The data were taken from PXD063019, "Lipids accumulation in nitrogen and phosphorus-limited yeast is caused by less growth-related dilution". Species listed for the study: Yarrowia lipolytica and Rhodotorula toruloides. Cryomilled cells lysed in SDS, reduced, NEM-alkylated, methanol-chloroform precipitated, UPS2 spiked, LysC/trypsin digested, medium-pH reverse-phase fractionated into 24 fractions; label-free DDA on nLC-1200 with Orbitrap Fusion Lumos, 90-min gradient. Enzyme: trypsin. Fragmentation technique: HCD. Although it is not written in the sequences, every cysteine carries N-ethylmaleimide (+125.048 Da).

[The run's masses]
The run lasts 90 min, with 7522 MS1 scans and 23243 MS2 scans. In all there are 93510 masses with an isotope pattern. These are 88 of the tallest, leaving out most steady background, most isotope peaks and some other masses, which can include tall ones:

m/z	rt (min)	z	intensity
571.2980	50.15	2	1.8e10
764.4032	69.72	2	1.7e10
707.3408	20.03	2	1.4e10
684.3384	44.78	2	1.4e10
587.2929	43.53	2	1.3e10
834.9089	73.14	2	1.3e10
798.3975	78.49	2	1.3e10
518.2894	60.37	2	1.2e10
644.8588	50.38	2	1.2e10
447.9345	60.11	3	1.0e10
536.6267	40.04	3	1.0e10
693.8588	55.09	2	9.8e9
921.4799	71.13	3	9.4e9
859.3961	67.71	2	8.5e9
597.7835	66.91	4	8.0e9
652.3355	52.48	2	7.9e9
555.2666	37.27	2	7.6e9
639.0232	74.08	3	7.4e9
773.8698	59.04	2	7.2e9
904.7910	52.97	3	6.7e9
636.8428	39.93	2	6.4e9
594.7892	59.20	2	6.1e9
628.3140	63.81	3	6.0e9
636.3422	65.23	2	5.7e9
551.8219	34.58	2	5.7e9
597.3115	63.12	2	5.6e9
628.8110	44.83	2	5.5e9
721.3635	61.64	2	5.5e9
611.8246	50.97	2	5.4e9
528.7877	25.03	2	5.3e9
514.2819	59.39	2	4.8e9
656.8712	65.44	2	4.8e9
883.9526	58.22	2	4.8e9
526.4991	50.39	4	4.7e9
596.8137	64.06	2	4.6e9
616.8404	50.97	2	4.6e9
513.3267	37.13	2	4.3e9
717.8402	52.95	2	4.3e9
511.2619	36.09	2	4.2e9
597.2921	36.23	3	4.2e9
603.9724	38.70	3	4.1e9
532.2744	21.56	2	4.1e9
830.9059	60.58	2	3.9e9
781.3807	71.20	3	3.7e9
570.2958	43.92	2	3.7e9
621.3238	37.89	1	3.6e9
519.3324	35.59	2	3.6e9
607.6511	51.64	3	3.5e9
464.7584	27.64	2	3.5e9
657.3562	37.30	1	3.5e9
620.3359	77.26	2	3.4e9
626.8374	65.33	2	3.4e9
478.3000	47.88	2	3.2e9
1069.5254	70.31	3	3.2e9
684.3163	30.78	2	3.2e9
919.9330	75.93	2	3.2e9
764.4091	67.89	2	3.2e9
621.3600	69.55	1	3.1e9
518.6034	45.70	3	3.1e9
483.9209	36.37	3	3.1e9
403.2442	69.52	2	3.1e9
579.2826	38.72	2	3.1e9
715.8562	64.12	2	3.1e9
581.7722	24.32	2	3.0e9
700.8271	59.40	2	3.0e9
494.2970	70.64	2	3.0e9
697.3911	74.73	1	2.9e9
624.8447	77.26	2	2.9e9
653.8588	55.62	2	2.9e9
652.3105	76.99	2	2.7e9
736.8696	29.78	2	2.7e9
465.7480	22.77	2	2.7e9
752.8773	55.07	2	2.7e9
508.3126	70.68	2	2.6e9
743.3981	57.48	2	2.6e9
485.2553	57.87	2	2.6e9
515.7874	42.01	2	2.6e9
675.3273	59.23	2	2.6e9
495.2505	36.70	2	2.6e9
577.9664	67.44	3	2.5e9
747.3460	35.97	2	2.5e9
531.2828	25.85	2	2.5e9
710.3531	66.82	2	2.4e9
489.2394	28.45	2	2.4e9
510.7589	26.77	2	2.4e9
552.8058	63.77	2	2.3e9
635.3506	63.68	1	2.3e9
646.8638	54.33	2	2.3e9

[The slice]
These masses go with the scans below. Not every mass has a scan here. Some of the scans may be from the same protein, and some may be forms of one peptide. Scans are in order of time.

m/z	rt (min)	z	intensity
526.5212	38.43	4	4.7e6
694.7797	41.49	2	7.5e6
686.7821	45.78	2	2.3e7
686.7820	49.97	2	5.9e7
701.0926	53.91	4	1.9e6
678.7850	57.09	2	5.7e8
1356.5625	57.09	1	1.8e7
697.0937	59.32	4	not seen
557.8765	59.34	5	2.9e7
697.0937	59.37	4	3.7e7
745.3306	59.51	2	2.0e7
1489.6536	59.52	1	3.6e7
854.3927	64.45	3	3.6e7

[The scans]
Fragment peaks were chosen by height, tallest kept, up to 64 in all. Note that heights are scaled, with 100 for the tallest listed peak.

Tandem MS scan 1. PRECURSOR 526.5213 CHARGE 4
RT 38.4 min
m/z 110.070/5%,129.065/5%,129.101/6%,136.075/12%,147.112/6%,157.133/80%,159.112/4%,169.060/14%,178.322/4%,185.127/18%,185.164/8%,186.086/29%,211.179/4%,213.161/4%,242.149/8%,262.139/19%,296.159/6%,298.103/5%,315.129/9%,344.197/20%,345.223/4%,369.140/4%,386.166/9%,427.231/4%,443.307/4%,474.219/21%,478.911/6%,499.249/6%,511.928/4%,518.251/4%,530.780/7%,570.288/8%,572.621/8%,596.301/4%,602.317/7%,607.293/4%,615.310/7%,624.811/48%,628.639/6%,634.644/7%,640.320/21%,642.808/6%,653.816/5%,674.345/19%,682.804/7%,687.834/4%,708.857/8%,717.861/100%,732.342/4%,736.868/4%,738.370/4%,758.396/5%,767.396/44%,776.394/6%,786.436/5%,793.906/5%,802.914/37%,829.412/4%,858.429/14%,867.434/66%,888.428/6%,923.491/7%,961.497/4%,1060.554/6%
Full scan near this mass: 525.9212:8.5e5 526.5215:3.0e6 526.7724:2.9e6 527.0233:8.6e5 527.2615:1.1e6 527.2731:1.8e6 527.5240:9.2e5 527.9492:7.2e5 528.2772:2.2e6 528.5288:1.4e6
Suggested sequence: AIGQEAVSVGMHHAIKPDDK, very high
Protein: Pyruvate dehydrogenase E1 component subunit alpha (RHTO0S_18e00540g, A0A061BKJ2)
Fragment ions:
m/z 110.070/5% <Imm-H>,129.065/5% <none>,129.101/6% <y1-H2O>,136.075/12% <none>,147.112/6% <y1>,157.133/80% <a2>,159.112/4% <none>,169.060/14% <none>,178.322/4% <none>,185.127/18% <b2>,185.164/8% <none>,186.086/29% <GQ internal>,211.179/4% <none>,213.161/4% <none>,242.149/8% <b3>,262.139/19% <y2>,296.159/6% <none>,298.103/5% <none>,315.129/9% <GQE internal>,344.197/20% <none>,345.223/4% <none>,369.140/4% <none>,386.166/9% <GQEA internal>,427.231/4% <none>,443.307/4% <none>,474.219/21% <y4>,478.911/6% <y13^3>,499.249/6% <b5>,511.928/4% <y14^3>,518.251/4% <none>,530.780/7% <y9^2>,570.288/8% <b6>,572.621/8% <none>,596.301/4% <y10^2>,602.317/7% <y5>,607.293/4% <none>,615.310/7% <none>,624.811/48% <y11^2>,628.639/6% <none>,634.644/7% <none>,640.320/21% <y18^3>,642.808/6% <none>,653.816/5% <none>,674.345/19% <y12^2>,682.804/7% <none>,687.834/4% <none>,708.857/8% <y13-H2O^2>,717.861/100% <y13^2>,732.342/4% <none>,736.868/4% <none>,738.370/4% <none>,758.396/5% <y14-H2O^2>,767.396/44% <y14^2>,776.394/6% <none>,786.436/5% <y7>,793.906/5% <y15-H2O^2>,802.914/37% <y15^2>,829.412/4% <none>,858.429/14% <y16-H2O^2>,867.434/66% <y16^2>,888.428/6% <none>,923.491/7% <y8>,961.497/4% <none>,1060.554/6% <y9>

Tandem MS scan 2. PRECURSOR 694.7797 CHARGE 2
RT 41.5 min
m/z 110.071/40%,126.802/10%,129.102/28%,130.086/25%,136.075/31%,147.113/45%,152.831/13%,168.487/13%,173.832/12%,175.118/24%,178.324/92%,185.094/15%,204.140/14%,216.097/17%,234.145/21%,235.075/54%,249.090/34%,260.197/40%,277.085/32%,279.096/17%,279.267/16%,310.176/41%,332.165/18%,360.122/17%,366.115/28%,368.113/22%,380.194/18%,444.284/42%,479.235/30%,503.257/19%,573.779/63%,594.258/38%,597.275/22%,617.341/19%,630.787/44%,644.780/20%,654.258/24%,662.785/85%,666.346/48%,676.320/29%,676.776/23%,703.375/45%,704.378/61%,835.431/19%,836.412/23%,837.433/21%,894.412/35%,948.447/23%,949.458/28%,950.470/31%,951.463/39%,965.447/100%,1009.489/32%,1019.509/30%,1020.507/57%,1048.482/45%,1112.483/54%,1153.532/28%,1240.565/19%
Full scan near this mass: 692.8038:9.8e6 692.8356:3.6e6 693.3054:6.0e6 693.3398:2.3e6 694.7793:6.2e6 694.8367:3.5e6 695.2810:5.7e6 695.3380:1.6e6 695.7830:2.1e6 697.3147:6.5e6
Suggested sequence: M(+15.99)EM(+15.99)ACDQLYK, very high
Protein: Pyruvate dehydrogenase E1 component subunit alpha (RHTO0S_18e00540g, A0A061BKJ2)
Fragment ions:
m/z 110.071/40% <none>,126.802/10% <none>,129.102/28% <y1-H2O>,130.086/25% <y1-NH3>,136.075/31% <Imm-Y>,147.113/45% <y1>,152.831/13% <none>,168.487/13% <none>,173.832/12% <none>,175.118/24% <none>,178.324/92% <none>,185.094/15% <none>,204.140/14% <none>,216.097/17% <none>,234.145/21% <none>,235.075/54% <none>,249.090/34% <a2>,260.197/40% <none>,277.085/32% <b2>,279.096/17% <none>,279.267/16% <none>,310.176/41% <y2>,332.165/18% <none>,360.122/17% <b3-CH4SO>,366.115/28% <none>,368.113/22% <none>,380.194/18% <none>,444.284/42% <none>,479.235/30% <none>,503.257/19% <none>,573.779/63% <none>,594.258/38% <none>,597.275/22% <none>,617.341/19% <none>,630.787/44% <none>,644.780/20% <none>,654.258/24% <none>,662.785/85% <prec-CH4SO^2>,666.346/48% <y5>,676.320/29% <none>,676.776/23% <none>,703.375/45% <none>,704.378/61% <none>,835.431/19% <none>,836.412/23% <none>,837.433/21% <none>,894.412/35% <y6>,948.447/23% <none>,949.458/28% <none>,950.470/31% <none>,951.463/39% <none>,965.447/100% <y7>,1009.489/32% <none>,1019.509/30% <none>,1020.507/57% <none>,1048.482/45% <y8-CH4SO>,1112.483/54% <y8>,1153.532/28% <none>,1240.565/19% <none>

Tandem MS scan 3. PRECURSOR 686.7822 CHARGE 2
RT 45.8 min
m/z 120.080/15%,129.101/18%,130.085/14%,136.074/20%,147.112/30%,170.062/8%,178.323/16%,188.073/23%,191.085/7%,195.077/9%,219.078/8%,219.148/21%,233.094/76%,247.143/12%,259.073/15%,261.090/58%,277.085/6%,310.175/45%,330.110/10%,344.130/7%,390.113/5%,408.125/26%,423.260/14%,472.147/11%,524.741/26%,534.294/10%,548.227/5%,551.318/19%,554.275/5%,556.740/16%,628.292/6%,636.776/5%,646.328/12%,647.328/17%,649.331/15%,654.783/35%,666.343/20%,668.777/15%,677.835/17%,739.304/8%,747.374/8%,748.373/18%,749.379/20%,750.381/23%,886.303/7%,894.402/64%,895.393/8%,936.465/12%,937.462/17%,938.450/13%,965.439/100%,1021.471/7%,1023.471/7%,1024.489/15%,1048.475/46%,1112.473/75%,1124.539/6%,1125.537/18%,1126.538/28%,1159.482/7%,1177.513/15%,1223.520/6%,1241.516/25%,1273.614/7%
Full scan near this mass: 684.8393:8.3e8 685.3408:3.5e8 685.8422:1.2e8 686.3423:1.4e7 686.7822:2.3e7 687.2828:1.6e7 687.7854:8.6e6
Compared with scan 2, the neutral mass is about 16.00 Da lighter. Recurring here: that scan's y1, y2, y5, y6, y7 and y8. Moved by the same mass: scan 2's b2 to 261.090.
Suggested sequence: MEM(+15.99)ACDQLYK, very high
Protein: Pyruvate dehydrogenase E1 component subunit alpha (RHTO0S_18e00540g, A0A061BKJ2)
Fragment ions:
m/z 120.080/15% <none>,129.101/18% <y1-H2O>,130.085/14% <y1-NH3>,136.074/20% <Imm-Y>,147.112/30% <y1>,170.062/8% <none>,178.323/16% <none>,188.073/23% <none>,191.085/7% <M(+15.99)A-CO internal>,195.077/9% <none>,219.078/8% <M(+15.99)A internal>,219.148/21% <none>,233.094/76% <a2>,247.143/12% <none>,259.073/15% <EM(+15.99)-H2O internal>,261.090/58% <b2>,277.085/6% <EM(+15.99) internal>,310.175/45% <y2>,330.110/10% <none>,344.130/7% <b3-CH4SO>,390.113/5% <b3-H2O>,408.125/26% <b3>,423.260/14% <y3>,472.147/11% <CDQ internal>,524.741/26% <y8-CH4SO^2>,534.294/10% <y4-NH3>,548.227/5% <y8-NH3^2>,551.318/19% <y4>,554.275/5% <none>,556.740/16% <y8^2>,628.292/6% <none>,636.776/5% <none>,646.328/12% <none>,647.328/17% <none>,649.331/15% <none>,654.783/35% <prec-CH4SO^2>,666.343/20% <y5>,668.777/15% <none>,677.835/17% <none>,739.304/8% <none>,747.374/8% <none>,748.373/18% <none>,749.379/20% <none>,750.381/23% <none>,886.303/7% <b7-CH4SO>,894.402/64% <y6>,895.393/8% <none>,936.465/12% <none>,937.462/17% <none>,938.450/13% <none>,965.439/100% <y7>,1021.471/7% <none>,1023.471/7% <none>,1024.489/15% <none>,1048.475/46% <y8-CH4SO>,1112.473/75% <y8>,1124.539/6% <none>,1125.537/18% <none>,1126.538/28% <none>,1159.482/7% <none>,1177.513/15% <y9-CH4SO>,1223.520/6% <none>,1241.516/25% <y9>,1273.614/7% <none>

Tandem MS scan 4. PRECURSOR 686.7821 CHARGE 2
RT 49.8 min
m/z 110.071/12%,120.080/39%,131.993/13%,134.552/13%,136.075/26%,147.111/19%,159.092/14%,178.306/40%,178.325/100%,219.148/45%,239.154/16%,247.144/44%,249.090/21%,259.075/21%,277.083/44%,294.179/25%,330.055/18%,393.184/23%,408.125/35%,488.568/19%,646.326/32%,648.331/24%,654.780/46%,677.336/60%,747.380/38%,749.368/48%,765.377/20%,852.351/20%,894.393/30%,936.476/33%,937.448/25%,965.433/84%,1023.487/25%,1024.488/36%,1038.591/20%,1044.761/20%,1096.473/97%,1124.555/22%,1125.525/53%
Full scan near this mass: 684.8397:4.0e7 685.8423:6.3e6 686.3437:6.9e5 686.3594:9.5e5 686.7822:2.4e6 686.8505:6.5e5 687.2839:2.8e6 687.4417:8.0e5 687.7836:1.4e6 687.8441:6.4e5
Same precursor as scan 3, but 4 min later. A modification may sit on another residue here, which would move the fragments between the two sites. Recurring here: that scan's b3, y1, y6 and y7.
Suggested sequence: M(+15.99)EMACDQLYK, high
Protein: Pyruvate dehydrogenase E1 component subunit alpha (RHTO0S_18e00540g, A0A061BKJ2)
Fragment ions:
m/z 110.071/12% <none>,120.080/39% <none>,131.993/13% <none>,134.552/13% <none>,136.075/26% <Imm-Y>,147.111/19% <y1>,159.092/14% <none>,178.306/40% <none>,178.325/100% <none>,219.148/45% <none>,239.154/16% <none>,247.144/44% <none>,249.090/21% <a2>,259.075/21% <b2-H2O>,277.083/44% <b2>,294.179/25% <none>,330.055/18% <none>,393.184/23% <none>,408.125/35% <b3>,488.568/19% <none>,646.326/32% <none>,648.331/24% <y5-H2O>,654.780/46% <prec-CH4SO^2>,677.336/60% <none>,747.380/38% <none>,749.368/48% <none>,765.377/20% <none>,852.351/20% <none>,894.393/30% <y6>,936.476/33% <none>,937.448/25% <none>,965.433/84% <y7>,1023.487/25% <none>,1024.488/36% <none>,1038.591/20% <none>,1044.761/20% <none>,1096.473/97% <y8>,1124.555/22% <none>,1125.525/53% <none>

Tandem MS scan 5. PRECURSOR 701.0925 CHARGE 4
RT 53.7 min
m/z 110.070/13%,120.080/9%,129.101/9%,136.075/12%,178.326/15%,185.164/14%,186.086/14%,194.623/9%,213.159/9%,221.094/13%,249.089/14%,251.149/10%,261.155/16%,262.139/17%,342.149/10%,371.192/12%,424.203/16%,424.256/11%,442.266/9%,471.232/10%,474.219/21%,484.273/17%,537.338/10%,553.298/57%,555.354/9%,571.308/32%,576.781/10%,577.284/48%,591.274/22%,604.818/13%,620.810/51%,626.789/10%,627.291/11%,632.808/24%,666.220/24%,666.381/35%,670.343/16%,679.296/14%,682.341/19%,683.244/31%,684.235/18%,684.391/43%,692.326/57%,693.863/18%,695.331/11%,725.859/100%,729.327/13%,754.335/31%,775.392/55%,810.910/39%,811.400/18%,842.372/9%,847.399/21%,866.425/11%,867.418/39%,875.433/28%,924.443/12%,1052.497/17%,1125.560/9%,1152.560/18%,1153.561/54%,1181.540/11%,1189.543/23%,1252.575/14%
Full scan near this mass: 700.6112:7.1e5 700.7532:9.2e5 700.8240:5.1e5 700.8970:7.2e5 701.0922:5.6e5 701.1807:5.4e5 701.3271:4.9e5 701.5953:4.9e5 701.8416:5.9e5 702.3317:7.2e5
Suggested sequence: GFCHLAIGQEAVSVGM(+15.99)HHAIKPDDK, very high
Protein: Pyruvate dehydrogenase E1 component subunit alpha (RHTO0S_18e00540g, A0A061BKJ2)
Fragment ions:
m/z 110.070/13% <Imm-H>,120.080/9% <Imm-F>,129.101/9% <y1-H2O>,136.075/12% <none>,178.326/15% <none>,185.164/14% <none>,186.086/14% <none>,194.623/9% <none>,213.159/9% <none>,221.094/13% <none>,249.089/14% <none>,251.149/10% <none>,261.155/16% <none>,262.139/17% <y2>,342.149/10% <b5^2>,371.192/12% <none>,424.203/16% <none>,424.256/11% <none>,442.266/9% <none>,471.232/10% <none>,474.219/21% <y4>,484.273/17% <none>,537.338/10% <none>,553.298/57% <none>,555.354/9% <none>,571.308/32% <none>,576.781/10% <none>,577.284/48% <none>,591.274/22% <b10^2>,604.818/13% <none>,620.810/51% <none>,626.789/10% <b11^2>,627.291/11% <b11^2 iso1>,632.808/24% <y11^2>,666.220/24% <none>,666.381/35% <none>,670.343/16% <none>,679.296/14% <none>,682.341/19% <y12^2>,683.244/31% <none>,684.235/18% <none>,684.391/43% <none>,692.326/57% <none>,693.863/18% <y13-CH4SO^2>,695.331/11% <none>,725.859/100% <y13^2>,729.327/13% <none>,754.335/31% <b6>,775.392/55% <y14^2>,810.910/39% <y15^2>,811.400/18% <none>,842.372/9% <none>,847.399/21% <none>,866.425/11% <y23^3>,867.418/39% <b7>,875.433/28% <y16^2>,924.443/12% <b8>,1052.497/17% <b9>,1125.560/9% <none>,1152.560/18% <none>,1153.561/54% <none>,1181.540/11% <b10>,1189.543/23% <none>,1252.575/14% <b11>

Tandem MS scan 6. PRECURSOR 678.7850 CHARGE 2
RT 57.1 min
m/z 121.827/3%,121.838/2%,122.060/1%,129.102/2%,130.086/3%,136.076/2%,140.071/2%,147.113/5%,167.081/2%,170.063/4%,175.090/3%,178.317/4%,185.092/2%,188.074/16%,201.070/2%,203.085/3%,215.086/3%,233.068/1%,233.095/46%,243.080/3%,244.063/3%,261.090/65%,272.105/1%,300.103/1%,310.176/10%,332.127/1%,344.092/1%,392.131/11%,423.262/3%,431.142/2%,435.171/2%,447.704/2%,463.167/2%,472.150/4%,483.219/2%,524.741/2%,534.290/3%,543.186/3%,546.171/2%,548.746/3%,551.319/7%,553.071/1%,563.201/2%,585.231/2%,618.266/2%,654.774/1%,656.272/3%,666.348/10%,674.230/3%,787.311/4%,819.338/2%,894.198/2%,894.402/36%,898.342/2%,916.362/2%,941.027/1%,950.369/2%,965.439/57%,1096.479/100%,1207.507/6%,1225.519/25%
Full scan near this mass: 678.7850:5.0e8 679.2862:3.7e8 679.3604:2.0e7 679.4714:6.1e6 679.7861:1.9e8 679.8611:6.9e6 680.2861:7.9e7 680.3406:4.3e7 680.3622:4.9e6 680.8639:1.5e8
Relative to scan 4, this peptide measures about 15.99 Da lighter. Shared peaks include scan 4's y1, y6, y7 and y8. Shifted by that mass: scan 4's b2 to 261.090, b3 to 392.131.
Suggested sequence: MEMACDQLYK, very high
Protein: Pyruvate dehydrogenase E1 component subunit alpha (RHTO0S_18e00540g, A0A061BKJ2)
Fragment ions:
m/z 121.827/3% <none>,121.838/2% <none>,122.060/1% <none>,129.102/2% <y1-H2O>,130.086/3% <y1-NH3>,136.076/2% <Imm-Y>,140.071/2% <none>,147.113/5% <y1>,167.081/2% <none>,170.063/4% <none>,175.090/3% <MA-CO internal>,178.317/4% <none>,185.092/2% <none>,188.074/16% <none>,201.070/2% <none>,203.085/3% <MA internal>,215.086/3% <none>,233.068/1% <none>,233.095/46% <a2>,243.080/3% <b2-H2O>,244.063/3% <none>,261.090/65% <b2>,272.105/1% <AC-CO internal>,300.103/1% <AC internal>,310.176/10% <y2>,332.127/1% <EMA internal>,344.092/1% <CD internal>,392.131/11% <b3>,423.262/3% <y3>,431.142/2% <MAC internal>,435.171/2% <a4>,447.704/2% <y6^2>,463.167/2% <b4>,472.150/4% <CDQ internal>,483.219/2% <y7^2>,524.741/2% <none>,534.290/3% <y4-NH3>,543.186/3% <ACDQ internal>,546.171/2% <MACD internal>,548.746/3% <y8^2>,551.319/7% <y4>,553.071/1% <none>,563.201/2% <none>,585.231/2% <CDQL internal>,618.266/2% <none>,654.774/1% <none>,656.272/3% <none>,666.348/10% <y5>,674.230/3% <none>,787.311/4% <none>,819.338/2% <none>,894.198/2% <none>,894.402/36% <y6>,898.342/2% <none>,916.362/2% <none>,941.027/1% <none>,950.369/2% <none>,965.439/57% <y7>,1096.479/100% <y8>,1207.507/6% <y9-H2O>,1225.519/25% <y9>

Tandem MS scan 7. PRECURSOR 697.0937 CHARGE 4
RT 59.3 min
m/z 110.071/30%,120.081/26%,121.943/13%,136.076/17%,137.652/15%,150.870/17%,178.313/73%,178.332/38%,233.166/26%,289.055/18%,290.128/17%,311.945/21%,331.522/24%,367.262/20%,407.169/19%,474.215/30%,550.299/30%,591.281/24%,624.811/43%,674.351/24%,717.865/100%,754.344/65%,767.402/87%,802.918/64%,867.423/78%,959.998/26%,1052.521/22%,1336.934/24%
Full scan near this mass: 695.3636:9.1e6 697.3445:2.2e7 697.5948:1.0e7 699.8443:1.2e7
Against scan 5, the neutral mass is about 16.00 Da lighter. Shared peaks include that scan's b6, b7, b10^2 and y4. Moved by the same mass, divided by the ion's charge: scan 5's y11^2 to 624.811, y12^2 to 674.351, y13^2 to 717.865, y14^2 to 767.402, y15^2 to 802.918.
Suggested sequence: GFCHLAIGQEAVSVGMHHAIKPDDK, high
Protein: Pyruvate dehydrogenase E1 component subunit alpha (RHTO0S_18e00540g, A0A061BKJ2)
Fragment ions:
m/z 110.071/30% <Imm-H>,120.081/26% <Imm-F>,121.943/13% <none>,136.076/17% <none>,137.652/15% <none>,150.870/17% <none>,178.313/73% <none>,178.332/38% <none>,233.166/26% <none>,289.055/18% <none>,290.128/17% <none>,311.945/21% <none>,331.522/24% <none>,367.262/20% <none>,407.169/19% <none>,474.215/30% <y4>,550.299/30% <none>,591.281/24% <b10^2>,624.811/43% <y11^2>,674.351/24% <y12^2>,717.865/100% <y13^2>,754.344/65% <b6>,767.402/87% <y14^2>,802.918/64% <y15^2>,867.423/78% <b7>,959.998/26% <none>,1052.521/22% <b9>,1336.934/24% <none>

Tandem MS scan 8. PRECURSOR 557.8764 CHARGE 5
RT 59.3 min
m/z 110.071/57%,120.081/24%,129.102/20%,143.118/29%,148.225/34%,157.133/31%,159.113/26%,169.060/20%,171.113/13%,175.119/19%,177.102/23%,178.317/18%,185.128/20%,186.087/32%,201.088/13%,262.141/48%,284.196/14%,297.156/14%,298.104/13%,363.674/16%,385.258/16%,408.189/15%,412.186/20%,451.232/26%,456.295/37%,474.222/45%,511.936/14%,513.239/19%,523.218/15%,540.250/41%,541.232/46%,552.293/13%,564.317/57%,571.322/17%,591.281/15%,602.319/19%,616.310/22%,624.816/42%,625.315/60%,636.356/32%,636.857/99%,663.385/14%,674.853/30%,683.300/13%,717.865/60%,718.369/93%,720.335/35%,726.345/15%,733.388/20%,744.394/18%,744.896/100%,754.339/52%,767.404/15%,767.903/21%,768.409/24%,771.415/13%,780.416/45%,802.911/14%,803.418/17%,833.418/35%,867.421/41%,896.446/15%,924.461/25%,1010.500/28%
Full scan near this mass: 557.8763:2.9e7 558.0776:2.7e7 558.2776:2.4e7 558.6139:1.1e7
The same neutral mass as scan 7, at another charge and at about the same time. Recurring here: that scan's b6, b7, b10^2, y4, y11^2, y13^2 and y14^2.
Suggested sequence: GFCHLAIGQEAVSVGMHHAIKPDDK, high
Protein: Pyruvate dehydrogenase E1 component subunit alpha (RHTO0S_18e00540g, A0A061BKJ2)
Fragment ions:
m/z 110.071/57% <Imm-H>,120.081/24% <Imm-F>,129.102/20% <y1-H2O>,143.118/29% <none>,148.225/34% <none>,157.133/31% <none>,159.113/26% <none>,169.060/20% <none>,171.113/13% <none>,175.119/19% <none>,177.102/23% <a2>,178.317/18% <none>,185.128/20% <none>,186.087/32% <none>,201.088/13% <none>,262.141/48% <y2>,284.196/14% <none>,297.156/14% <none>,298.104/13% <none>,363.674/16% <none>,385.258/16% <none>,408.189/15% <none>,412.186/20% <none>,451.232/26% <none>,456.295/37% <none>,474.222/45% <y4>,511.936/14% <y14^3>,513.239/19% <none>,523.218/15% <none>,540.250/41% <none>,541.232/46% <none>,552.293/13% <none>,564.317/57% <none>,571.322/17% <none>,591.281/15% <b10^2>,602.319/19% <y5>,616.310/22% <none>,624.816/42% <y11^2>,625.315/60% <y11^2 iso1>,636.356/32% <none>,636.857/99% <none>,663.385/14% <none>,674.853/30% <none>,683.300/13% <b5>,717.865/60% <y13^2>,718.369/93% <y13^2 iso1>,720.335/35% <none>,726.345/15% <a6>,733.388/20% <none>,744.394/18% <none>,744.896/100% <none>,754.339/52% <b6>,767.404/15% <y14^2>,767.903/21% <y14^2 iso1>,768.409/24% <y14^2 iso2>,771.415/13% <none>,780.416/45% <none>,802.911/14% <none>,803.418/17% <none>,833.418/35% <none>,867.421/41% <b7>,896.446/15% <none>,924.461/25% <none>,1010.500/28% <none>

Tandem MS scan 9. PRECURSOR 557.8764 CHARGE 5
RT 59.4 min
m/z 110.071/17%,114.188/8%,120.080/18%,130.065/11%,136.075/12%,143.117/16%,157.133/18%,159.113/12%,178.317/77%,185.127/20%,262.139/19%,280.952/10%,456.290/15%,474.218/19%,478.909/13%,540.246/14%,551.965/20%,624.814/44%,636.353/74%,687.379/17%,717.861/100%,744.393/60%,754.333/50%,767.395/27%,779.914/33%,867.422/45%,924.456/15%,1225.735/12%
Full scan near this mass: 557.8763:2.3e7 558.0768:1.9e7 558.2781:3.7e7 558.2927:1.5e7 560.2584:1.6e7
The same precursor as scan 8 and at about the same time. Recurring here: scan 8's b6, b7, y2, y4, y11^2, y13^2 and y14^2.
Suggested sequence: GFCHLAIGQEAVSVGMHHAIKPDDK, high
Protein: Pyruvate dehydrogenase E1 component subunit alpha (RHTO0S_18e00540g, A0A061BKJ2)
Fragment ions:
m/z 110.071/17% <Imm-H>,114.188/8% <none>,120.080/18% <Imm-F>,130.065/11% <none>,136.075/12% <none>,143.117/16% <none>,157.133/18% <LA-CO internal>,159.113/12% <none>,178.317/77% <none>,185.127/20% <LA internal>,262.139/19% <y2>,280.952/10% <none>,456.290/15% <none>,474.218/19% <y4>,478.909/13% <y13^3>,540.246/14% <none>,551.965/20% <none>,624.814/44% <y11^2>,636.353/74% <none>,687.379/17% <none>,717.861/100% <y13^2>,744.393/60% <none>,754.333/50% <b6>,767.395/27% <y14^2>,779.914/33% <none>,867.422/45% <b7>,924.456/15% <none>,1225.735/12% <none>

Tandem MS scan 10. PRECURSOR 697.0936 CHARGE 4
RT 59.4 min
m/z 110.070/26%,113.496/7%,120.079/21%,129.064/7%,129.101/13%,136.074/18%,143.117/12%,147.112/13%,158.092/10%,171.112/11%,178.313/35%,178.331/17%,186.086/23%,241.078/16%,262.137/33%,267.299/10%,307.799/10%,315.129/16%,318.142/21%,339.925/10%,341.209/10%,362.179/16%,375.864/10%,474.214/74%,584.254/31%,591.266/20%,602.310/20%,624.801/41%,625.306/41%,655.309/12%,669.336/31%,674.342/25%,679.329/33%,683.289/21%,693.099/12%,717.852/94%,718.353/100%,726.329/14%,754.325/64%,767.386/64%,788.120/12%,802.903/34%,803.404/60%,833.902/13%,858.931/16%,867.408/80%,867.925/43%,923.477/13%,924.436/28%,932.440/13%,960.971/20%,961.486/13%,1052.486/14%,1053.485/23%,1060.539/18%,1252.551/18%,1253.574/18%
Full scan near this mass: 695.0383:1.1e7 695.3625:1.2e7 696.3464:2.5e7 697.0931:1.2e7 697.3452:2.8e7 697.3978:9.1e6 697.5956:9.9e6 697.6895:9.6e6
The same neutral mass as scan 8, in a different charge state and at about the same time. Recurring here: that scan's b7, b10^2, y2, y4, y5, y11^2, y13^2 and y14^2.
Suggested sequence: GFCHLAIGQEAVSVGMHHAIKPDDK, very high
Protein: Pyruvate dehydrogenase E1 component subunit alpha (RHTO0S_18e00540g, A0A061BKJ2)
Fragment ions:
m/z 110.070/26% <Imm-H>,113.496/7% <none>,120.079/21% <Imm-F>,129.064/7% <none>,129.101/13% <y1-H2O>,136.074/18% <none>,143.117/12% <IG-CO internal>,147.112/13% <y1>,158.092/10% <GQ-CO internal>,171.112/11% <IG internal>,178.313/35% <none>,178.331/17% <none>,186.086/23% <GQ internal>,241.078/16% <none>,262.137/33% <y2>,267.299/10% <none>,307.799/10% <none>,315.129/16% <GQE internal>,318.142/21% <none>,339.925/10% <none>,341.209/10% <none>,362.179/16% <none>,375.864/10% <none>,474.214/74% <y4>,584.254/31% <none>,591.266/20% <b10^2>,602.310/20% <y5>,624.801/41% <y11^2>,625.306/41% <y11^2 iso1>,655.309/12% <none>,669.336/31% <none>,674.342/25% <y12^2>,679.329/33% <none>,683.289/21% <b5>,693.099/12% <none>,717.852/94% <y13^2>,718.353/100% <y13^2 iso1>,726.329/14% <a6>,754.325/64% <b6>,767.386/64% <y14^2>,788.120/12% <none>,802.903/34% <y15^2>,803.404/60% <y15^2 iso1>,833.902/13% <none>,858.931/16% <none>,867.408/80% <b7>,867.925/43% <none>,923.477/13% <y8>,924.436/28% <b8>,932.440/13% <none>,960.971/20% <none>,961.486/13% <none>,1052.486/14% <b9>,1053.485/23% <none>,1060.539/18% <y9>,1252.551/18% <none>,1253.574/18% <none>

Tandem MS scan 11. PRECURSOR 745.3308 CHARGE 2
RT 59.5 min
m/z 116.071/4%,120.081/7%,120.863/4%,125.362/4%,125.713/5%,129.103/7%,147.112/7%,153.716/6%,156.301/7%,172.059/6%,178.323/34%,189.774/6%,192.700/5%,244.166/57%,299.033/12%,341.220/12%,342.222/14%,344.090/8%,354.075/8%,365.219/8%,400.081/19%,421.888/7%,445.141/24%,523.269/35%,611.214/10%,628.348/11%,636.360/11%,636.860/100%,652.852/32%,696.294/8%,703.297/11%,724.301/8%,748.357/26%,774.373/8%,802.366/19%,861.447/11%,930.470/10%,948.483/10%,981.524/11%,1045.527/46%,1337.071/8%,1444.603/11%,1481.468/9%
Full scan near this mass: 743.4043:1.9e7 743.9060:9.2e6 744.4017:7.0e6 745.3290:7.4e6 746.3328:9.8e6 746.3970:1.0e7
Suggested sequence: CDTPSLEM(+15.99)EVPK, very high
Protein: Pyruvate dehydrogenase E1 component subunit alpha (RHTO0S_18e00540g, A0A061BKJ2)
Fragment ions:
m/z 116.071/4% <none>,120.081/7% <none>,120.863/4% <none>,125.362/4% <none>,125.713/5% <none>,129.103/7% <y1-H2O>,147.112/7% <y1>,153.716/6% <none>,156.301/7% <none>,172.059/6% <none>,178.323/34% <none>,189.774/6% <none>,192.700/5% <none>,244.166/57% <y2>,299.033/12% <none>,341.220/12% <none>,342.222/14% <none>,344.090/8% <b2>,354.075/8% <none>,365.219/8% <none>,400.081/19% <none>,421.888/7% <none>,445.141/24% <b3>,523.269/35% <y9^2>,611.214/10% <b5-H2O>,628.348/11% <none>,636.360/11% <none>,636.860/100% <none>,652.852/32% <none>,696.294/8% <none>,703.297/11% <PSLEM(+15.99)E internal>,724.301/8% <b6-H2O>,748.357/26% <y6>,774.373/8% <none>,802.366/19% <none>,861.447/11% <y7>,930.470/10% <y8-H2O>,948.483/10% <y8>,981.524/11% <y9-CH4SO>,1045.527/46% <y9>,1337.071/8% <none>,1444.603/11% <none>,1481.468/9% <none>

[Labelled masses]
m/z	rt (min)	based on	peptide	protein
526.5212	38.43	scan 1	AIGQEAVSVGMHHAIKPDDK	Pyruvate dehydrogenase E1 component subunit alpha (A0A061BKJ2)
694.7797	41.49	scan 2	M(+15.99)EM(+15.99)ACDQLYK	Pyruvate dehydrogenase E1 component subunit alpha (A0A061BKJ2)
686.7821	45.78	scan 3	MEM(+15.99)ACDQLYK	Pyruvate dehydrogenase E1 component subunit alpha (A0A061BKJ2)
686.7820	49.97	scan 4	M(+15.99)EMACDQLYK	Pyruvate dehydrogenase E1 component subunit alpha (A0A061BKJ2)
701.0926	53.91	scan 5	GFCHLAIGQEAVSVGM(+15.99)HHAIKPDDK	Pyruvate dehydrogenase E1 component subunit alpha (A0A061BKJ2)
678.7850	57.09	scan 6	MEMACDQLYK	Pyruvate dehydrogenase E1 component subunit alpha (A0A061BKJ2)
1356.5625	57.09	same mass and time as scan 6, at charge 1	MEMACDQLYK	Pyruvate dehydrogenase E1 component subunit alpha (A0A061BKJ2)
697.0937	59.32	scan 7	GFCHLAIGQEAVSVGMHHAIKPDDK	Pyruvate dehydrogenase E1 component subunit alpha (A0A061BKJ2)
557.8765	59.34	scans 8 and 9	GFCHLAIGQEAVSVGMHHAIKPDDK	Pyruvate dehydrogenase E1 component subunit alpha (A0A061BKJ2)
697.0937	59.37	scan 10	GFCHLAIGQEAVSVGMHHAIKPDDK	Pyruvate dehydrogenase E1 component subunit alpha (A0A061BKJ2)
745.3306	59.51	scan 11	CDTPSLEM(+15.99)EVPK	Pyruvate dehydrogenase E1 component subunit alpha (A0A061BKJ2)
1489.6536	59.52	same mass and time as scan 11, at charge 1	CDTPSLEM(+15.99)EVPK	Pyruvate dehydrogenase E1 component subunit alpha (A0A061BKJ2)
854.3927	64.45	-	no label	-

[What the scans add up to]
- Scans 1, 2, 3, 4, 5, 6, 7, 8, 9, 10 and 11: 4 peptides of Pyruvate dehydrogenase E1 component subunit alpha (RHTO0S_18e00540g, A0A061BKJ2). These scans cover residues 56-67, 83-92 and 98-122 of its 429 residues.